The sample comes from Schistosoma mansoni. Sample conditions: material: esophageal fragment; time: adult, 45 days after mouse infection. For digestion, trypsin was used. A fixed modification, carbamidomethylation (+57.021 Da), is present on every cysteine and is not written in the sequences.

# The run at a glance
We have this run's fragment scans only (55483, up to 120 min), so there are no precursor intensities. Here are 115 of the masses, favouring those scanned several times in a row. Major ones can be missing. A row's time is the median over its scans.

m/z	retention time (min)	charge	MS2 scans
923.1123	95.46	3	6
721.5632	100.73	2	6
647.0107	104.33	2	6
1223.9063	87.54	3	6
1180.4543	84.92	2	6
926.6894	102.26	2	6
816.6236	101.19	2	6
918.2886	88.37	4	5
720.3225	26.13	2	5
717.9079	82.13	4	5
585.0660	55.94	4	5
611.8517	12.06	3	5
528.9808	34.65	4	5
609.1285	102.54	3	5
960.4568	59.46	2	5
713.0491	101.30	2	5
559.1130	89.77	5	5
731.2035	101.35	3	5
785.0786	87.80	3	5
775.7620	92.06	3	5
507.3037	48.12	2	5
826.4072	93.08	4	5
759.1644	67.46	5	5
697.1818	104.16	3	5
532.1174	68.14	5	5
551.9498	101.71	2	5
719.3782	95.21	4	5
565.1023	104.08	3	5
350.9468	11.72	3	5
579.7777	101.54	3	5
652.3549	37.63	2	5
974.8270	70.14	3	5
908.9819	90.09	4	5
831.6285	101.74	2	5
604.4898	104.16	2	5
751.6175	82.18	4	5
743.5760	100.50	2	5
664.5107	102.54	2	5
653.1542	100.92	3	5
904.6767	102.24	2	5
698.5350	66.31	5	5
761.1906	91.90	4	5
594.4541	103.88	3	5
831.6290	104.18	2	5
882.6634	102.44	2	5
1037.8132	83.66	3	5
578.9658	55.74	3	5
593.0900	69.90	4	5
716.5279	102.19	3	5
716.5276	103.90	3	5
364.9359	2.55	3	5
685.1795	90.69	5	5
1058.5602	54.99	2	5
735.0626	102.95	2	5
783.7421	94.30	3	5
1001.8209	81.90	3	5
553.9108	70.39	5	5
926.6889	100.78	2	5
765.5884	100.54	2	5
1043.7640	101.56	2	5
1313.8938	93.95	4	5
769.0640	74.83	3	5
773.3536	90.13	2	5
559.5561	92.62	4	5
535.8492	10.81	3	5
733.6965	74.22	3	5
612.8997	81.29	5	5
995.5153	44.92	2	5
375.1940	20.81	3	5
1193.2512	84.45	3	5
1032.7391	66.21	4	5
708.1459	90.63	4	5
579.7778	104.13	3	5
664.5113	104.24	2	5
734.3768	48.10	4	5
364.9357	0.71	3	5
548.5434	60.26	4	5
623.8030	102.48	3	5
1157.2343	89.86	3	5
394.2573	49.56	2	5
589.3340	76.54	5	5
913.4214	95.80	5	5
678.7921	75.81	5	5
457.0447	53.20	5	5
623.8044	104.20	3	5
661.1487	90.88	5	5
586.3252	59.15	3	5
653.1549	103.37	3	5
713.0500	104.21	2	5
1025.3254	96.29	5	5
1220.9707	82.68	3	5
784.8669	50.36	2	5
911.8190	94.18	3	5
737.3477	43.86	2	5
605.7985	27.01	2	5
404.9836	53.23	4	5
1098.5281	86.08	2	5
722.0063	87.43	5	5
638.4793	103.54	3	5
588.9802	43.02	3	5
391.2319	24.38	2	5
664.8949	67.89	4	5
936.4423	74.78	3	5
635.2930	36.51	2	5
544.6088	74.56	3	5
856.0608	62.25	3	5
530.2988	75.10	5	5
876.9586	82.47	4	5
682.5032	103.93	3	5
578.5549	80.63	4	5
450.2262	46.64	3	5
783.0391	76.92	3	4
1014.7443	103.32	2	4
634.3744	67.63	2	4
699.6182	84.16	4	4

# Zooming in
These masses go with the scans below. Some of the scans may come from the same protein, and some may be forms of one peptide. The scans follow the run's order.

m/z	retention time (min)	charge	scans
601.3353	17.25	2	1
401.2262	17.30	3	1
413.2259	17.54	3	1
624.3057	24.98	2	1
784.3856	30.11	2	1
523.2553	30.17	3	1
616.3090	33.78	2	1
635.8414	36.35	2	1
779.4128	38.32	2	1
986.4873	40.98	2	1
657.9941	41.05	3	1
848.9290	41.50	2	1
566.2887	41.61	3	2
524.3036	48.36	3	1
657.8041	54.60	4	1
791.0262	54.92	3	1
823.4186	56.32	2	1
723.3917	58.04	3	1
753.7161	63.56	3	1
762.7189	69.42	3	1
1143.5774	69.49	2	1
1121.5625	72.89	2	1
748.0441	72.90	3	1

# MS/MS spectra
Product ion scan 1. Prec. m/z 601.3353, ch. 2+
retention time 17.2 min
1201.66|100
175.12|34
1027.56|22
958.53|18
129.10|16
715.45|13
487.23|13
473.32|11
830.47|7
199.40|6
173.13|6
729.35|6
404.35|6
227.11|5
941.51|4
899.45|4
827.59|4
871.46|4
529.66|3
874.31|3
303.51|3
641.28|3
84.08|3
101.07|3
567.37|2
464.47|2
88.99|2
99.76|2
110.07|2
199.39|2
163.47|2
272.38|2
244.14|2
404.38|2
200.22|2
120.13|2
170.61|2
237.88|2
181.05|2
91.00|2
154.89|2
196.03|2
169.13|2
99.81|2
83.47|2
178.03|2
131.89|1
Leading candidate: SRQDIEVAKR
ID confidence: confident, 99%
Protein: Paramyosin (A0A3Q0KFC9)
Explained peaks:
immonium K-NH3: 84.08
immonium Q: 101.07
y1: 175.12
b2-NH3: 227.11
b2: 244.14
y4: 473.32
b4: 487.23
y6: 715.45
b6: 729.35
y7: 830.47
a8: 871.46
b8: 899.45
y8-NH3: 941.51
y8: 958.53
b9: 1027.56
precursor: 1201.66

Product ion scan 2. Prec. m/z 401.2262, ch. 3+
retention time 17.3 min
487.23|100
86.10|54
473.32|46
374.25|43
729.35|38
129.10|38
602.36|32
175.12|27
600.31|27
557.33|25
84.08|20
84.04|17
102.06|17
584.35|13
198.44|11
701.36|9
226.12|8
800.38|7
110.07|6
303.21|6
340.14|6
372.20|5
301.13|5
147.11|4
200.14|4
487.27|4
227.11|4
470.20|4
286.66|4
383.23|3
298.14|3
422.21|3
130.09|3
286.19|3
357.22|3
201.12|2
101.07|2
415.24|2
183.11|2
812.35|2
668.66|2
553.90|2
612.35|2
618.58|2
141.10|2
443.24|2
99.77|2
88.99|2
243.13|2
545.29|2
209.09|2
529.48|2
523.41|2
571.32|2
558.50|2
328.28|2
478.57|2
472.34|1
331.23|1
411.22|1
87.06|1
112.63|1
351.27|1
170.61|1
The same neutral mass as scan 1, in a different charge state and at about the same time. Recurring here: that scan's b4, b6, y1 and y4.
Leading candidate: SRQDIEVAKR
ID confidence: confident, 99%
Protein: Paramyosin (A0A3Q0KFC9)
Explained peaks:
immonium E-H2O: 84.04
immonium K-NH3: 84.08
immonium L/I: 86.10
immonium Q: 101.07
immonium E: 102.06
y1: 175.12
int AK: 200.14
b2-NH3: 227.11
int IE: 243.13
y2-NH3: 286.19
y2: 303.21
y3-NH3: 357.22
b3: 372.20
y3: 374.25
b4-NH3: 470.20
y4: 473.32
b4: 487.23
y5-H2O: 584.35
b5: 600.31
y5: 602.36
a6: 701.36
b6: 729.35

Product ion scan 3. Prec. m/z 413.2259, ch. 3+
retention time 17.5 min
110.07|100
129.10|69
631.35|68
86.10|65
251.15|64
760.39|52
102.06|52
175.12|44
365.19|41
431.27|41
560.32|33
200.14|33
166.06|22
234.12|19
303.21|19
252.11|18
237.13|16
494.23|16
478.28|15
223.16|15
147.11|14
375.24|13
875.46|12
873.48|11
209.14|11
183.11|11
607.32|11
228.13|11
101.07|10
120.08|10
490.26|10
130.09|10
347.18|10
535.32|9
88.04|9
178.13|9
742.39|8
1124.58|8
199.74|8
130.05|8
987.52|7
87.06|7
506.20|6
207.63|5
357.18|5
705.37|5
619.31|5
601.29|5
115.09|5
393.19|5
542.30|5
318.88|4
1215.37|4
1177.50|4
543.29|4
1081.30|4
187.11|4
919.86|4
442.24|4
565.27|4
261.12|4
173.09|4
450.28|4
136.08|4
Leading candidate: LHNLEAEQKR
ID confidence: confident, 99%
Protein: Paramyosin (A0A3Q0KFC9)
Explained peaks:
immonium L/I: 86.10
immonium N: 87.06
immonium Q: 101.07
immonium E: 102.06
immonium H: 110.07
y1: 175.12
int NL-CO: 200.14
y3-NH3++: 207.63
a2: 223.16
int NL: 228.13
b2: 251.15
int HN: 252.11
y2: 303.21
b3-H2O: 347.18
int NLE: 357.18
b3: 365.19
y3: 431.27
a4: 450.28
b4: 478.28
int HNLE: 494.23
y4-H2O: 542.30
y4-NH3: 543.29
y4: 560.32
b5: 607.32
y5: 631.35
y6: 760.39
y7: 873.48
y8: 987.52
y9: 1124.58

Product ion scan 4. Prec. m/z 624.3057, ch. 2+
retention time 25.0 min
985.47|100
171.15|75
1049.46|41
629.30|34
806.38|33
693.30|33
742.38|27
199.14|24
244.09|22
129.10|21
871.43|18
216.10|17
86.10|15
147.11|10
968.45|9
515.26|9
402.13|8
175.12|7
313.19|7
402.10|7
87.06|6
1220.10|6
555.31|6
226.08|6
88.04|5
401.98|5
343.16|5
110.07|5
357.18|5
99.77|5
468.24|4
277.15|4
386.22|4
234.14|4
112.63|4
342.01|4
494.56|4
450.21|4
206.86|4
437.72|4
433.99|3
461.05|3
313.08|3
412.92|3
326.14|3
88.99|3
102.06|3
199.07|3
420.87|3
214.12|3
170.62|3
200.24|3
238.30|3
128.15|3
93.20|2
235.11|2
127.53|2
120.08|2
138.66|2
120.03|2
Leading candidate: VVNELNEM[Oxidation]QR
ID confidence: confident, 99%
Protein: Paramyosin (A0A3Q0KFC9)
Explained peaks:
immonium L/I: 86.10
immonium N: 87.06
immonium E: 102.06
a2: 171.15
y1: 175.12
b2: 199.14
b3: 313.19
int VNE: 343.16
int NEL: 357.18
y3-CH4SO: 386.22
y3: 450.21
y4-CH4SO: 515.26
b5: 555.31
y5-CH4SO: 629.30
y5: 693.30
y6-CH4SO: 742.38
y6: 806.38
y7-CH4SO: 871.43
y8-CH4SO: 985.47
y8: 1049.46

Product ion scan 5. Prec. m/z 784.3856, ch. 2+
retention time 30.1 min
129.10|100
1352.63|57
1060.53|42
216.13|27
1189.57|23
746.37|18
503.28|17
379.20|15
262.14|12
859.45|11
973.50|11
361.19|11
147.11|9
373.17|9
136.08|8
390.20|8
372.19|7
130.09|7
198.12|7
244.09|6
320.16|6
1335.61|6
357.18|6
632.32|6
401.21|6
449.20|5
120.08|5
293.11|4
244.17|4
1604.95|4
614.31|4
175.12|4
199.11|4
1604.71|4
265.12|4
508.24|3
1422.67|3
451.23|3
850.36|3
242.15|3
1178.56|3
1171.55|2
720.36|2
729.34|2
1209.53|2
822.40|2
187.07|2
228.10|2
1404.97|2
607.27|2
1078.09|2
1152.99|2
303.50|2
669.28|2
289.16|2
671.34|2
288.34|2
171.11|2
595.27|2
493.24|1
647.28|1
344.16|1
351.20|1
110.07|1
Leading candidate: SKYESNLNELQDK
ID confidence: confident, 99%
Protein: Paramyosin (A0A3Q0KFC9)
Explained peaks:
y1-H2O: 129.10
y1-NH3: 130.09
immonium Y: 136.08
y1: 147.11
b2-H2O: 198.12
b2-NH3: 199.11
b2: 216.13
int LQ: 242.15
int NE: 244.09
y2: 262.14
int YE-CO: 265.12
int YE: 293.11
a3: 351.20
int LNE: 357.18
b3-H2O: 361.19
y3-H2O: 372.19
y3-NH3: 373.17
b3: 379.20
y3: 390.20
y4: 503.28
b4: 508.24
b5: 595.27
y5-H2O: 614.31
y5: 632.32
y6-NH3: 729.34
y6: 746.37
b7: 822.40
y7: 859.45
y8: 973.50
y9: 1060.53
y10-H2O: 1171.55
b10: 1178.56
y10: 1189.57
y11-NH3: 1335.61
y11: 1352.63

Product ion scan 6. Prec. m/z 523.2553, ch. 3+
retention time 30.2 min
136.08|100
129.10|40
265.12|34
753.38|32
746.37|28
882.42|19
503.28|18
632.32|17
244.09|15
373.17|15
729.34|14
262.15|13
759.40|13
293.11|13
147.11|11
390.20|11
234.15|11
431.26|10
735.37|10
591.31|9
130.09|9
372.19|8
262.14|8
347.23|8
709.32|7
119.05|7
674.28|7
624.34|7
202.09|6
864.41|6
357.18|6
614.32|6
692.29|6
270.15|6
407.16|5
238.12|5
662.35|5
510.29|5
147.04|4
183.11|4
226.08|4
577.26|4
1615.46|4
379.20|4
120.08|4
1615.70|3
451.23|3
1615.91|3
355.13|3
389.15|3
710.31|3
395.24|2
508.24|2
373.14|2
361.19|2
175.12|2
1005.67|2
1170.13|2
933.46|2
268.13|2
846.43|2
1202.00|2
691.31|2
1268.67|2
Same neutral mass as scan 5, at another charge and at about the same time. Recurring here: scan 5's b3, b4, y1, y2, y3, y4, y5 and y6.
Leading candidate: SKYESNLNELQDK
ID confidence: fairly confident, 90%
Protein: Paramyosin (A0A3Q0KFC9)
Explained peaks:
y1-H2O: 129.10
y1-NH3: 130.09
immonium Y: 136.08
y1: 147.11
int NE-H2O: 226.08
int NE: 244.09
y2: 262.14
int YE-CO: 265.12
int YE: 293.11
int LNE: 357.18
b3-H2O: 361.19
y3-H2O: 372.19
y3-NH3: 373.17
b3: 379.20
y3: 390.20
y4: 503.28
b4: 508.24
b5-H2O: 577.26
y5-H2O: 614.32
y5: 632.32
b6-H2O: 691.31
b6-NH3: 692.29
b6: 709.32
y6-NH3: 729.34
y6: 746.37

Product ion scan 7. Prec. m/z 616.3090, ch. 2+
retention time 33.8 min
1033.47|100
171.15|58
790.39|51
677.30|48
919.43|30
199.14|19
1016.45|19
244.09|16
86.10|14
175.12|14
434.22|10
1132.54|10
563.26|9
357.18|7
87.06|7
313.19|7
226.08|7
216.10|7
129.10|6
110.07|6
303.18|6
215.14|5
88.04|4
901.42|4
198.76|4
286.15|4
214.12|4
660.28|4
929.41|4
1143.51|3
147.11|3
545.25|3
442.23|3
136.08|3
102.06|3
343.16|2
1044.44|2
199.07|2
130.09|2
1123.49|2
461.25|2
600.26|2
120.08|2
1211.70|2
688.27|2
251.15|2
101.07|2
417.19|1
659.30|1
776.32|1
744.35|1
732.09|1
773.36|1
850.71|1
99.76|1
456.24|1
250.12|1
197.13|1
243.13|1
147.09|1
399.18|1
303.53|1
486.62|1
Compared with scan 4, the neutral mass is about 15.99 Da lighter. The peaks in common include that scan's b2, b3 and y1. Moved by the same mass: scan 4's y3 to 434.22, y5 to 677.30, y6 to 790.39, y8 to 1033.47.
Leading candidate: VVNELNEMQR
ID confidence: confident, 99%
Protein: Paramyosin (A0A3Q0KFC9)
Explained peaks:
immonium L/I: 86.10
immonium N: 87.06
immonium Q: 101.07
immonium E: 102.06
a2: 171.15
y1: 175.12
b2: 199.14
int VN: 214.12
int EL-CO: 215.14
int NE-CO: 216.10
int NE-H2O: 226.08
int EL: 243.13
int NE: 244.09
y2-NH3: 286.15
y2: 303.18
b3: 313.19
int VNE: 343.16
int NEL: 357.18
y3-NH3: 417.19
y3: 434.22
b4: 442.23
int VNEL: 456.24
y4-H2O: 545.25
y4: 563.26
y5-H2O: 659.30
y5-NH3: 660.28
y5: 677.30
y6-NH3: 773.36
y6: 790.39
y7-H2O: 901.42
y7: 919.43
y8-NH3: 1016.45
y8: 1033.47
y9: 1132.54

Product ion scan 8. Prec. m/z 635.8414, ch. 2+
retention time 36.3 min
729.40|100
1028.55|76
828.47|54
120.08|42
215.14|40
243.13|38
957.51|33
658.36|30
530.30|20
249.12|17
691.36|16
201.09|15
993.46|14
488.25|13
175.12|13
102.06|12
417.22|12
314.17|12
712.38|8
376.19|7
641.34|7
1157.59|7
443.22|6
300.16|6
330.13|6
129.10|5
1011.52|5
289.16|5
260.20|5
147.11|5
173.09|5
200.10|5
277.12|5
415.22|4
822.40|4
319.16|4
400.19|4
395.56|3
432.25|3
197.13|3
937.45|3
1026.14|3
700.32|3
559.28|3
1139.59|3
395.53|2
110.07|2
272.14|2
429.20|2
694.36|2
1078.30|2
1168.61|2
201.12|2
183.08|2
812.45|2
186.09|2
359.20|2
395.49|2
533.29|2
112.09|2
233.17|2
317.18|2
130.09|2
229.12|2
Leading candidate: LEAEVAQLQNR
ID confidence: confident, 99%
Protein: Paramyosin (A0A3Q0KFC9)
Explained peaks:
immonium E: 102.06
immonium R-NH3: 112.09
int EA-CO: 173.09
y1: 175.12
int EA-H2O: 183.08
int AQ: 200.10
int EA: 201.09
int EV-CO: 201.12
a2: 215.14
int EV: 229.12
b2: 243.13
y2-NH3: 272.14
y2: 289.16
int AEV: 300.16
b3: 314.17
int EAE: 330.13
y3-NH3: 400.19
a4: 415.22
y3: 417.22
int EAEV: 429.20
b4: 443.22
y4: 530.30
y5-NH3: 641.34
y5: 658.36
y6-NH3: 712.38
y6: 729.40
y7: 828.47
y8: 957.51
y9-NH3: 1011.52
y9: 1028.55
y10-H2O: 1139.59
y10: 1157.59
Likely co-fragmented peptide: FEGNMGTTLGDK [z=2] - y1 147.11, b2 277.12, y3 319.16, y4 432.25, y5 533.29, y7 691.36, y8 822.40, y10 993.46

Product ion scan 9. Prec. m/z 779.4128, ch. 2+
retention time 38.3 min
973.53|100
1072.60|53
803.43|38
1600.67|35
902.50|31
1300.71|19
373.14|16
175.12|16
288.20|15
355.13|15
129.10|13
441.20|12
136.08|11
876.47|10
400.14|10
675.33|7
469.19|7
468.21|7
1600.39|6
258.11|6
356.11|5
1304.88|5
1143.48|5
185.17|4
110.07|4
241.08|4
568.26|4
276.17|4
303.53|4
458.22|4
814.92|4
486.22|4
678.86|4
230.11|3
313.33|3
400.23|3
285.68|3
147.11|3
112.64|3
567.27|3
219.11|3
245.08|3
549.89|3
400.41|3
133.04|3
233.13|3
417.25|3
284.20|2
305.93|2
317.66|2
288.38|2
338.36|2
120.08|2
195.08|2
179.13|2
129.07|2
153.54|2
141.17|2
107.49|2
Leading candidate: QEDLVAVKEEELR
ID confidence: confident, 99%
Protein: Paramyosin (A0A3Q0KFC9)
Explained peaks:
y1: 175.12
a2: 230.11
b2-NH3: 241.08
int ED: 245.08
b2: 258.11
int LVA: 284.20
y2: 288.20
b3-H2O: 355.13
b3-NH3: 356.11
b3: 373.14
y3: 417.25
a4: 458.22
b4-H2O: 468.21
b4-NH3: 469.19
b4: 486.22
b5-H2O: 567.27
b5-NH3: 568.26
y5: 675.33
y6: 803.43
y7: 902.50
y8: 973.53
y9: 1072.60
y11: 1300.71

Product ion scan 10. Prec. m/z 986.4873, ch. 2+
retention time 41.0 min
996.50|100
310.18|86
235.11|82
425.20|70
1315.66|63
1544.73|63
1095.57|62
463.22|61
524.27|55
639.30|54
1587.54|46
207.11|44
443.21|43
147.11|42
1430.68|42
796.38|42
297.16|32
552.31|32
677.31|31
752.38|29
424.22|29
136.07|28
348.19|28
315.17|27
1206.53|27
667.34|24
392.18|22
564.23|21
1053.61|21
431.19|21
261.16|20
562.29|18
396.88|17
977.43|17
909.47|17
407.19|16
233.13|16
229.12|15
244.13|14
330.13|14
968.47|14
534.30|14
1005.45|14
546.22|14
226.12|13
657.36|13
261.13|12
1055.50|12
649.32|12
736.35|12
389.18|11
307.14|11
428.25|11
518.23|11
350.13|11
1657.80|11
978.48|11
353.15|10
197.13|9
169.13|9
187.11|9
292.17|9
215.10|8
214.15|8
Leading candidate: VSQLNDGYVSIEDKYNK
ID confidence: confident, 99%
Protein: Paramyosin (A0A3Q0KFC9)
Explained peaks:
immonium Y: 136.07
y1: 147.11
b2: 187.11
y2-NH3: 244.13
y2: 261.16
int KY: 292.17
b3-H2O: 297.16
b3: 315.17
y3-NH3: 407.19
y3: 424.22
b4: 428.25
y4: 552.31
y5: 667.34
y6: 796.38
y7: 909.47
y8: 996.50
y9: 1095.57
y11: 1315.66
y12: 1430.68
y13: 1544.73
y14: 1657.80

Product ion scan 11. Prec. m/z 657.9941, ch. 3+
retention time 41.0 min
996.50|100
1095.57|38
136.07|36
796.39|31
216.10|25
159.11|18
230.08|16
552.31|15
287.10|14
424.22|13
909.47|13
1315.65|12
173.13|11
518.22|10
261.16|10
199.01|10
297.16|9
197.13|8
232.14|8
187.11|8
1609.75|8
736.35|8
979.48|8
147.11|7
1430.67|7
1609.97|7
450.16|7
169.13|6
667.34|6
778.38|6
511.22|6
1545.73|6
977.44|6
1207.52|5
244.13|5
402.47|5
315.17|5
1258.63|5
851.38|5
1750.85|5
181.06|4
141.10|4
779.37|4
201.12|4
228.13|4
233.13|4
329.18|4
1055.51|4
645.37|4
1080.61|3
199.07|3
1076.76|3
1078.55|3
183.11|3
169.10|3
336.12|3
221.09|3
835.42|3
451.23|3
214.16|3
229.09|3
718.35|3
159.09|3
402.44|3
The same neutral mass as scan 10, in a different charge state and at about the same time. The peaks in common include scan 10's y4, y5, y6, y7, y8, y9, y11 and y12.
Leading candidate: VSQLNDGYVSIEDKYNK
ID confidence: confident, 99%
Protein: Paramyosin (A0A3Q0KFC9)
Explained peaks:
immonium Y: 136.07
y1: 147.11
a2: 159.11
b2-H2O: 169.10
int SI-CO: 173.13
int SI-H2O: 183.11
b2: 187.11
int SI: 201.12
int SQ: 216.10
int GY: 221.09
int LN: 228.13
int ND: 230.08
y2-NH3: 244.13
y2: 261.16
int NDG: 287.10
b3-H2O: 297.16
b3: 315.17
int SQL: 329.18
int DGY: 336.12
y3: 424.22
int NDGY: 450.16
y4: 552.31
y5: 667.34
y6-H2O: 778.38
y6: 796.39
y7: 909.47
y8-NH3: 979.48
y8: 996.50
y9-NH3: 1078.55
y9: 1095.57
y10: 1258.63
y11: 1315.65
y12: 1430.67

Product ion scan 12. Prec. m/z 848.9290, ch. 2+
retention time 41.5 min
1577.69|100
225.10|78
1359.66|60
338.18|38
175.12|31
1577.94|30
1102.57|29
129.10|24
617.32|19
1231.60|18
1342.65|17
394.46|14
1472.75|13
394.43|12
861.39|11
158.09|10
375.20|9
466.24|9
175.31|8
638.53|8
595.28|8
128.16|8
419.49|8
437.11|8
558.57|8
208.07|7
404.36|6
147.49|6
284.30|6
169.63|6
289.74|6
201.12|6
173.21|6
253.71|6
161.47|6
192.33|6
Leading candidate: SHIQELKEDLEAER
ID confidence: confident, 99%
Protein: Paramyosin (A0A3Q0KFC9)
Explained peaks:
y1-NH3: 158.09
y1: 175.12
b2: 225.10
b3: 338.18
y3: 375.20
b4: 466.24
b5: 595.28
y5: 617.32
y7: 861.39
y9: 1102.57
y11-NH3: 1342.65
y11: 1359.66
y12: 1472.75

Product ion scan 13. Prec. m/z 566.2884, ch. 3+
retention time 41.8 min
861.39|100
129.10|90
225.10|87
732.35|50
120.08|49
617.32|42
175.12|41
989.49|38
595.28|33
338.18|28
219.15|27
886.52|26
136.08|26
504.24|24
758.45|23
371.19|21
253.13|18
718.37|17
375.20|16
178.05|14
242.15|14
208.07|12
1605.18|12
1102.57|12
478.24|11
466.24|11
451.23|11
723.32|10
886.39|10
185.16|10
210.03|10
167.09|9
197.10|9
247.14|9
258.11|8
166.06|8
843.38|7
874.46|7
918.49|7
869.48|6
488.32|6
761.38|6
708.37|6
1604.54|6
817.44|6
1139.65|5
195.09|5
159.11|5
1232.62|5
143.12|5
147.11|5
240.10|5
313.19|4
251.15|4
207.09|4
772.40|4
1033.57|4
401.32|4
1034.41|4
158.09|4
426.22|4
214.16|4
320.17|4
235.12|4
The same neutral mass as scan 12, in a different charge state and at about the same time. Recurring here: scan 12's b3, b4, b5, y1, y3, y5, y7 and y9.
Leading candidate: SHIQELKEDLEAER
ID confidence: confident, 99%
Protein: Paramyosin (A0A3Q0KFC9)
Explained peaks:
y1-NH3: 158.09
y1: 175.12
a2: 197.10
b2-H2O: 207.09
int IQ-CO: 214.16
b2: 225.10
int QE-H2O: 240.10
int IQ: 242.15
int HI: 251.15
int QE: 258.11
b3-H2O: 320.17
b3: 338.18
int IQE: 371.19
y3: 375.20
b4: 466.24
y4: 504.24
b5: 595.28
y5: 617.32
b6: 708.37
y6: 732.35
y7-H2O: 843.38
y7: 861.39
y8: 989.49
y9: 1102.57
Likely co-fragmented peptide: VFQGNVTVLR [z=2] - b2 247.14, y4 488.32, y7 758.45, y8 886.52, y9 1033.57

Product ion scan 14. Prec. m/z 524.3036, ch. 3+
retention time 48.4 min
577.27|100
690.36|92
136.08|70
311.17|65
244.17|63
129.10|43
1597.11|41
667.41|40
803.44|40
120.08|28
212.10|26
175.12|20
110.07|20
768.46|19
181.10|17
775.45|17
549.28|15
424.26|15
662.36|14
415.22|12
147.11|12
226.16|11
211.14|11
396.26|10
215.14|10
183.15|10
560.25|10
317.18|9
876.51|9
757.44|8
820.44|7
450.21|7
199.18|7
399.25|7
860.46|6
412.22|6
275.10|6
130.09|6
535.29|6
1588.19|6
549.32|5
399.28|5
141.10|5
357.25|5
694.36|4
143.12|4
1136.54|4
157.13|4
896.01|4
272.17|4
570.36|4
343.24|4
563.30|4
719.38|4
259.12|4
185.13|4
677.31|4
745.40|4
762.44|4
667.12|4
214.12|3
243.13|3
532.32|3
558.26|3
Leading candidate: QRYEILTPNVIPK
ID confidence: confident, 99%
Protein: Paramyosin (A0A3Q0KFC9)
Explained peaks:
y1-H2O: 129.10
y1-NH3: 130.09
immonium Y: 136.08
y1: 147.11
int IP-CO: 183.15
int IP: 211.14
int PN: 212.10
int NV: 214.12
int LT: 215.14
y2-H2O: 226.16
int EI: 243.13
y2: 244.17
int PNV: 311.17
y3: 357.25
int TPNV: 412.22
int PNVI: 424.26
a4: 549.28
b4-NH3: 560.25
y5: 570.36
b4: 577.27
a5: 662.36
y6: 667.41
b5: 690.36
y7: 768.46
a6: 775.45
b6: 803.44

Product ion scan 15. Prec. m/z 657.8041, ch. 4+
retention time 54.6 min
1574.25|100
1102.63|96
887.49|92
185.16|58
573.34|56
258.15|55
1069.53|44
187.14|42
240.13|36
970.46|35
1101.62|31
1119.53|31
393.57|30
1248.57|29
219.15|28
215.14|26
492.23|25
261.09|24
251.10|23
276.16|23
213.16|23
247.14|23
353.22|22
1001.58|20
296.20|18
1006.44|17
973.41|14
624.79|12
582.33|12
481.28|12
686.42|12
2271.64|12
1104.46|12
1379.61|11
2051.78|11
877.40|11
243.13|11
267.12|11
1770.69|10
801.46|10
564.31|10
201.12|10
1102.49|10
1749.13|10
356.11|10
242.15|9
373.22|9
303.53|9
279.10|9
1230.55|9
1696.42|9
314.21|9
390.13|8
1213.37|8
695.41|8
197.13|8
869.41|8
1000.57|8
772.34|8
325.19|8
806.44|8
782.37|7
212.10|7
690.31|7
Leading candidate: EKLQTLEEDYMELENRDSEEK
ID confidence: fairly confident, 90%
Protein: Paramyosin (A0A3Q0KFC9)
Explained peaks:
b2-H2O: 240.13
b2: 258.15
y2: 276.16
b3-H2O: 353.22
b4-H2O: 481.28
y4: 492.23
b5-H2O: 582.33
y10++: 624.79
y11++: 690.31
b6-H2O: 695.41
y7: 877.40
y8: 1006.44
y9: 1119.53
y10-H2O: 1230.55
y10: 1248.57
y11: 1379.61

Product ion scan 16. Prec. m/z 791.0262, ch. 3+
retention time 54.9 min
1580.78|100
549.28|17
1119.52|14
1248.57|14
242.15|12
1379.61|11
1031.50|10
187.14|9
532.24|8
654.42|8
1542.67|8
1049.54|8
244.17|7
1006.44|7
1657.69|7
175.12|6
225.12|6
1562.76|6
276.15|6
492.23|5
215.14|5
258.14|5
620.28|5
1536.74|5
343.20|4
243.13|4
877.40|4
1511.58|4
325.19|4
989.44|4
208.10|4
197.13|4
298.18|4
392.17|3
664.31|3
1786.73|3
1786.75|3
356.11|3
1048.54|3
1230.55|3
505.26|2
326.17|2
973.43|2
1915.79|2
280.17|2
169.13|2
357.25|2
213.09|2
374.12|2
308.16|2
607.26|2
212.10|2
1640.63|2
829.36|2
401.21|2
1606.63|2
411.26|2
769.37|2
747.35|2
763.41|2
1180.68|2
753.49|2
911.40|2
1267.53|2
Against scan 15, this peptide measures about 257.13 Da lighter. Shared peaks include that scan's y2, y4, y7, y8, y9, y10 and y11.
Leading candidate: LQTLEEDYMELENRDSEEK
ID confidence: confident, 99%
Protein: Paramyosin (A0A3Q0KFC9)
Explained peaks:
b2-NH3: 225.12
b2: 242.15
y2-H2O: 258.14
y2: 276.15
b3-H2O: 325.19
b3-NH3: 326.17
b3: 343.20
int EED-H2O: 356.11
int EED: 374.12
y4: 492.23
y5: 607.26
y7: 877.40
y8: 1006.44
y9: 1119.52
y10-H2O: 1230.55
y10: 1248.57
y11: 1379.61
y12: 1542.67
y13: 1657.69
y14: 1786.75
y15: 1915.79
Likely co-fragmented peptide: QSVENTSTQTDPMAQVPTVLPK [z=3] - y2 244.17, y3 357.25, y6 654.42, y7 753.49, y11 1180.68

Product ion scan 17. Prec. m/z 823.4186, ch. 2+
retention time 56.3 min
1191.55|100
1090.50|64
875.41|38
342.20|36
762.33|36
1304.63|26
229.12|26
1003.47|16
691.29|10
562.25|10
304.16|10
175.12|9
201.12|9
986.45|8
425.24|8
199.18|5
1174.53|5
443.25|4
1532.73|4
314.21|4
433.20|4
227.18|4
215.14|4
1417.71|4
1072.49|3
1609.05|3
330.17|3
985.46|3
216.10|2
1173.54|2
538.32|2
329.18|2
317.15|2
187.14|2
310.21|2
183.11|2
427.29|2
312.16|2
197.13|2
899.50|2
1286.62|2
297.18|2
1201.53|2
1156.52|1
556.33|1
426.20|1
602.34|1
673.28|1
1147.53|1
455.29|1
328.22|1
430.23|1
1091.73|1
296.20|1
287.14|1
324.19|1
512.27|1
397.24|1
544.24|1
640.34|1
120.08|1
Leading candidate: IDLLTSQLAEEEER
ID confidence: confident, 99%
Protein: Paramyosin (A0A3Q0KFC9)
Explained peaks:
y1: 175.12
int LT-CO: 187.14
int LT-H2O: 197.13
int LL-CO: 199.18
a2: 201.12
int LT: 215.14
int SQ: 216.10
int LL: 227.18
b2: 229.12
y2-NH3: 287.14
y2: 304.16
int LLT-H2O: 310.21
a3: 314.21
int TSQ: 317.15
b3-H2O: 324.19
int LLT: 328.22
int SQL: 329.18
b3: 342.20
a4: 427.29
int LTSQ: 430.23
y3: 433.20
int DLLT: 443.25
b4: 455.29
b5-H2O: 538.32
y4-H2O: 544.24
b5: 556.33
y4: 562.25
y5-H2O: 673.28
y5: 691.29
y6: 762.33
y7: 875.41
y8-H2O: 985.46
y8-NH3: 986.45
y8: 1003.47
y9-H2O: 1072.49
y9: 1090.50
y10-H2O: 1173.54
y10-NH3: 1174.53
y10: 1191.55
y11-H2O: 1286.62
y11: 1304.63
y12: 1417.71
y13: 1532.73

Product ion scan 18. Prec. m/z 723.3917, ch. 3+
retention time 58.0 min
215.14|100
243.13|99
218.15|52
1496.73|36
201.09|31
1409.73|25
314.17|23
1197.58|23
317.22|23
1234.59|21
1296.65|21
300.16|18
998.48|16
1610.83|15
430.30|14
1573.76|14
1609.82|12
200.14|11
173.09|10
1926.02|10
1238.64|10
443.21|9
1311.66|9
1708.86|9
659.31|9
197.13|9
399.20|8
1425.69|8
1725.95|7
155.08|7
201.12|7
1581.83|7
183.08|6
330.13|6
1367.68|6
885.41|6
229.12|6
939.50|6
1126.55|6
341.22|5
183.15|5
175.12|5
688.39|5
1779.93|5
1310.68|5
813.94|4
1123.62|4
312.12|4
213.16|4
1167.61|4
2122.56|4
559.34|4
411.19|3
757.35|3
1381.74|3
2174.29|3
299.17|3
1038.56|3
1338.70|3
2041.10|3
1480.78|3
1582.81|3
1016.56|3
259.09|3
Compared with scan 8, the neutral mass is about 897.49 Da heavier. Recurring here: that scan's b2, b3 and b4. Shifted by that mass: that scan's y7 to 1725.95 (y15 here), y9 to 1926.02 (y17 here).
Leading candidate: LEAEVAQLQNRLDEEIVAK
ID confidence: confident, 99%
Protein: Paramyosin (A0A3Q0KFC9)
Explained peaks:
int EA-CO: 173.09
int EA-H2O: 183.08
y2-H2O: 200.14
int EA: 201.09
y2-NH3: 201.12
int IV: 213.16
a2: 215.14
y2: 218.15
int EV: 229.12
b2: 243.13
int EE: 259.09
int VAQ: 299.17
int AEV: 300.16
int EAE-H2O: 312.12
b3: 314.17
y3: 317.22
int EAE: 330.13
y4: 430.30
b4: 443.21
y5: 559.34
y6: 688.39
y14++: 813.94
b13: 1480.78
a14: 1581.83
b14: 1609.82
b14 isotope: 1610.83
y15: 1725.95
y17: 1926.02

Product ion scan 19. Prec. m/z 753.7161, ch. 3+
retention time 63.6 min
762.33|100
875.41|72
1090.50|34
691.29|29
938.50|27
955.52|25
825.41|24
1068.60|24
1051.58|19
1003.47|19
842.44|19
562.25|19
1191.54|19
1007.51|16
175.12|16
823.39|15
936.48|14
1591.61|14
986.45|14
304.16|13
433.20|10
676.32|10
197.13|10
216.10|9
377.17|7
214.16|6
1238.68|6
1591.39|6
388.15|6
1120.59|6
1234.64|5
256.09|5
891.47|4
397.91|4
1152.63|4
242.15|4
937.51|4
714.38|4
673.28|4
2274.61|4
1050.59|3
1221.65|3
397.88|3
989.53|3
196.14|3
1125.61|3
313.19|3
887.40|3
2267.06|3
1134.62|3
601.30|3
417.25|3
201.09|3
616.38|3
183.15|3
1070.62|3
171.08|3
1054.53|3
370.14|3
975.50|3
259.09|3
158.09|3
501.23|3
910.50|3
Compared with scan 17, this peptide measures about 613.30 Da heavier. The peaks in common include that scan's y3, y4, y5, y6, y7, y8, y9 and y10. Moved by the same mass: scan 17's b2 to 842.44 (b7 here), b3 to 955.52 (b8 here), b4 to 1068.60 (b9 here).
Leading candidate: QLTDRIDLLTSQLAEEEER
ID confidence: fairly confident, 90%
Protein: Paramyosin (A0A3Q0KFC9)
Explained peaks:
y1-NH3: 158.09
y1: 175.12
int AE: 201.09
a2: 214.16
int SQ: 216.10
b2: 242.15
int EE: 259.09
y2: 304.16
int QLA: 313.19
y3: 433.20
y4: 562.25
y5-H2O: 673.28
y5: 691.29
y6: 762.33
b7-NH3: 825.41
b7: 842.44
y7: 875.41
b8-H2O: 937.51
b8-NH3: 938.50
b8: 955.52
y8-NH3: 986.45
y8: 1003.47
b9-H2O: 1050.59
b9-NH3: 1051.58
b9: 1068.60
y9: 1090.50
b10-NH3: 1152.63
y10: 1191.54
b11-H2O: 1238.68

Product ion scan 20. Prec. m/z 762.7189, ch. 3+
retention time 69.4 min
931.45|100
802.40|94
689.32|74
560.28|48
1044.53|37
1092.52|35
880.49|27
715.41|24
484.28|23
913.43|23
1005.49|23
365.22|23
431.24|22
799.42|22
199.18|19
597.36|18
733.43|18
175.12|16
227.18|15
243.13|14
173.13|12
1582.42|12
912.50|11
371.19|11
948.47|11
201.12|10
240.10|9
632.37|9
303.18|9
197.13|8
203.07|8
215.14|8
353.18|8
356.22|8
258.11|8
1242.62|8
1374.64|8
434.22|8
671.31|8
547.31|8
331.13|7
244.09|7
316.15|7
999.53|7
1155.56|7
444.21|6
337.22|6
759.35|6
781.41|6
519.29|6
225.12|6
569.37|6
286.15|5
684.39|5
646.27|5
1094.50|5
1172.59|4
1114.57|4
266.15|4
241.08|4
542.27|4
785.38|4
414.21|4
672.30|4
Leading candidate: LLEQISDLSDQLELEEQQR
ID confidence: confident, 99%
Protein: Paramyosin (A0A3Q0KFC9)
Explained peaks:
y1: 175.12
a2: 199.18
int SD: 203.07
int LE-CO: 215.14
int LE-H2O: 225.12
b2: 227.18
int EQ-H2O: 240.10
int LE: 243.13
int DQ: 244.09
int EQ: 258.11
y2-NH3: 286.15
y2: 303.18
int ISD: 316.15
int SDQ: 331.13
int LEQ-H2O: 353.18
b3: 356.22
int LEQ: 371.19
y3-NH3: 414.21
y3: 431.24
int QISD: 444.21
b4: 484.28
y4-H2O: 542.27
y4: 560.28
a5: 569.37
b5: 597.36
y5-H2O: 671.31
y5-NH3: 672.30
b6: 684.39
y5: 689.32
b7-H2O: 781.41
y6-NH3: 785.38
b7: 799.42
y6: 802.40
b8: 912.50
y7-H2O: 913.43
y7: 931.45
b9: 999.53
y8: 1044.53
b10: 1114.57
y9-NH3: 1155.56
y9: 1172.59
b11: 1242.62
y11: 1374.64
Likely co-fragmented peptide: TVPPAVPGITFLSGGQSELDATK [z=3] - b2 201.12, y4 434.22, y5 547.31, y9 948.47, y10 1005.49, y11 1092.52

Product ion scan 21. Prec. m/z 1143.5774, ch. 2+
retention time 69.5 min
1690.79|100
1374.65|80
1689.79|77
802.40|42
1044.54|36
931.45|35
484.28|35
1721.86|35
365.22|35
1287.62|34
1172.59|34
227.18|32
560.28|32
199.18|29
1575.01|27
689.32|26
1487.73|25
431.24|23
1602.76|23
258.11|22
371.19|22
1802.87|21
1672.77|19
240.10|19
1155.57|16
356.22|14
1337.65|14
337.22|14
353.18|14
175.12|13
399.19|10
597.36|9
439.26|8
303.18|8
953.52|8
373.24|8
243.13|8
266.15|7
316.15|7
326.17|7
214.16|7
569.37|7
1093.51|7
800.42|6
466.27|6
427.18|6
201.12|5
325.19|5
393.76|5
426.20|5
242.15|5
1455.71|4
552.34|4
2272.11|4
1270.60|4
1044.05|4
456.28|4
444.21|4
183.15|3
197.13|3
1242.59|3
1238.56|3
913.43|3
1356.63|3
The same neutral mass as scan 20, in a different charge state and at about the same time. Recurring here: that scan's y3, y4, y5, y6, y7, y8, y9 and y11.
Leading candidate: LLEQISDLSDQLELEEQQR
ID confidence: confident, 99%
Protein: Paramyosin (A0A3Q0KFC9)
Explained peaks:
y1: 175.12
a2: 199.18
int IS: 201.12
int QI-CO: 214.16
b2: 227.18
int EQ-H2O: 240.10
int QI: 242.15
int LE: 243.13
int EQ: 258.11
y2: 303.18
int ISD: 316.15
int LEQ-H2O: 353.18
b3: 356.22
int LEQ: 371.19
y3: 431.24
int QISD: 444.21
a4: 456.28
b4-H2O: 466.27
b4: 484.28
y4: 560.28
a5: 569.37
b5: 597.36
y5: 689.32
y6: 802.40
y7: 931.45
y8: 1044.54
y9-NH3: 1155.57
y9: 1172.59
y10-NH3: 1270.60
y10: 1287.62
y11-H2O: 1356.63
y11: 1374.65
y12: 1487.73
y13: 1602.76
y14-NH3: 1672.77
y14: 1689.79
y14 isotope: 1690.79
y15: 1802.87

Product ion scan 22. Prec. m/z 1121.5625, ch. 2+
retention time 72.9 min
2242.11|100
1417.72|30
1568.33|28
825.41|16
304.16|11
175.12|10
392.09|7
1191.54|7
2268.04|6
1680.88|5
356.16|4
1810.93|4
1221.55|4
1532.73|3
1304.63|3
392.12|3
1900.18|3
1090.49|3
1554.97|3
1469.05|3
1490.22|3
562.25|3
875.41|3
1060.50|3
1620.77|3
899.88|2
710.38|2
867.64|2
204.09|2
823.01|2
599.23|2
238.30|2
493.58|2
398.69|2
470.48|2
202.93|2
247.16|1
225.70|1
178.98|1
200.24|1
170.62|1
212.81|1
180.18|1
Relative to scan 19, the neutral mass is about 17.02 Da lighter. Shared peaks include that scan's y1, y2, y4, y7, y9 and y10. Shifted by that mass: scan 19's b7 to 825.41.
Leading candidate: [Gln->pyro-Glu]-QLTDRIDLLTSQLAEEEER
ID confidence: confident, 99%
Protein: Paramyosin (A0A3Q0KFC9)
Explained peaks:
y1: 175.12
y2: 304.16
y4: 562.25
b6: 710.38
b7: 825.41
y7: 875.41
y9: 1090.49
y10: 1191.54
y11: 1304.63
y12: 1417.72
y13: 1532.73
b15: 1680.88
precursor: 2242.11

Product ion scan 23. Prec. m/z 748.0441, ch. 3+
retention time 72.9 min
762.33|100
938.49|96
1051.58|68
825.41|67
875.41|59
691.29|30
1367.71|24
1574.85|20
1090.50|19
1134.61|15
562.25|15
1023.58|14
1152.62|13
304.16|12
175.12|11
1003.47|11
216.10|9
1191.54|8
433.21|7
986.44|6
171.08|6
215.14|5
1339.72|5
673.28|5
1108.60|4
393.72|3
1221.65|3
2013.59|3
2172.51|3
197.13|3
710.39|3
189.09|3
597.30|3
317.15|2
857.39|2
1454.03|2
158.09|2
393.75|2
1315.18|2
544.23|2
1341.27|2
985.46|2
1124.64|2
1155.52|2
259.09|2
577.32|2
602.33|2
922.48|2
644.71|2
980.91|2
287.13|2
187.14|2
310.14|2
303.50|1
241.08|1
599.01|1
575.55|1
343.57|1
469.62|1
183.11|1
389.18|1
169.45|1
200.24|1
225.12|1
The same neutral mass as scan 22, at another charge and at about the same time. Shared peaks include scan 22's b6, b7, y1, y2, y4, y7, y9 and y10.
Leading candidate: [Gln->pyro-Glu]-QLTDRIDLLTSQLAEEEER
ID confidence: confident, 99%
Protein: Paramyosin (A0A3Q0KFC9)
Explained peaks:
y1-NH3: 158.09
int TS-H2O: 171.08
y1: 175.12
int LT-CO: 187.14
int TS: 189.09
a2: 197.13
int LT: 215.14
int SQ: 216.10
b2: 225.12
int EE-H2O: 241.08
int EE: 259.09
y2-NH3: 287.13
y2: 304.16
int TSQ: 317.15
y3: 433.21
y4-H2O: 544.23
y4: 562.25
b5: 597.30
y5-H2O: 673.28
y5: 691.29
b6: 710.39
y6: 762.33
b7: 825.41
y7-H2O: 857.39
y7: 875.41
b8: 938.49
y8-H2O: 985.46
y8-NH3: 986.44
y8: 1003.47
a9: 1023.58
b9: 1051.58
y9: 1090.50
a10: 1124.64
b10-H2O: 1134.61
b10: 1152.62
y10: 1191.54
b11-H2O: 1221.65
a12: 1339.72
b12: 1367.71

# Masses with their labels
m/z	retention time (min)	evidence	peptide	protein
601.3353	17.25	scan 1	SRQDIEVAKR	Paramyosin (A0A3Q0KFC9)
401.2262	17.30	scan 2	SRQDIEVAKR	Paramyosin (A0A3Q0KFC9)
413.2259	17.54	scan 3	LHNLEAEQKR	Paramyosin (A0A3Q0KFC9)
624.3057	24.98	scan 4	VVNELNEM[Oxidation]QR	Paramyosin (A0A3Q0KFC9)
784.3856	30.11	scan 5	SKYESNLNELQDK	Paramyosin (A0A3Q0KFC9)
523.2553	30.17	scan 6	SKYESNLNELQDK	Paramyosin (A0A3Q0KFC9)
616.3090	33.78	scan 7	VVNELNEMQR	Paramyosin (A0A3Q0KFC9)
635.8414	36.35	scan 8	LEAEVAQLQNR	Paramyosin (A0A3Q0KFC9)
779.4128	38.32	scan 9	QEDLVAVKEEELR	Paramyosin (A0A3Q0KFC9)
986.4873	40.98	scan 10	VSQLNDGYVSIEDKYNK	Paramyosin (A0A3Q0KFC9)
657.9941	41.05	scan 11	VSQLNDGYVSIEDKYNK	Paramyosin (A0A3Q0KFC9)
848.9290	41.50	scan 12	SHIQELKEDLEAER	Paramyosin (A0A3Q0KFC9)
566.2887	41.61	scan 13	SHIQELKEDLEAER	Paramyosin (A0A3Q0KFC9)
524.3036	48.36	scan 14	QRYEILTPNVIPK	Paramyosin (A0A3Q0KFC9)
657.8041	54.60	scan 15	EKLQTLEEDYMELENRDSEEK	Paramyosin (A0A3Q0KFC9)
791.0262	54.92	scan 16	LQTLEEDYMELENRDSEEK	Paramyosin (A0A3Q0KFC9)
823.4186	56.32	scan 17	IDLLTSQLAEEEER	Paramyosin (A0A3Q0KFC9)
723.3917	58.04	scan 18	LEAEVAQLQNRLDEEIVAK	Paramyosin (A0A3Q0KFC9)
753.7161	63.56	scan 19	QLTDRIDLLTSQLAEEEER	Paramyosin (A0A3Q0KFC9)
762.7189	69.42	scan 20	LLEQISDLSDQLELEEQQR	Paramyosin (A0A3Q0KFC9)
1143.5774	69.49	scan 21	LLEQISDLSDQLELEEQQR	Paramyosin (A0A3Q0KFC9)
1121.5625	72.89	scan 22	[Gln->pyro-Glu]-QLTDRIDLLTSQLAEEEER	Paramyosin (A0A3Q0KFC9)
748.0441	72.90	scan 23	[Gln->pyro-Glu]-QLTDRIDLLTSQLAEEEER	Paramyosin (A0A3Q0KFC9)

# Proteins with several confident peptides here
- Scans 1, 2, 3, 4, 5, 6, 7, 8, 9, 10, 11, 12, 13, 14, 15, 16, 17, 18, 19, 20, 21, 22 and 23: 15 peptides of Paramyosin (A0A3Q0KFC9). These scans cover residues 731-743, 855-867, 876-885, 920-940, 943-971, 985-1001, 1008-1026, 1035-1047, 1054-1063, 1093-1111 and 1123-1136 of its 1994 residues.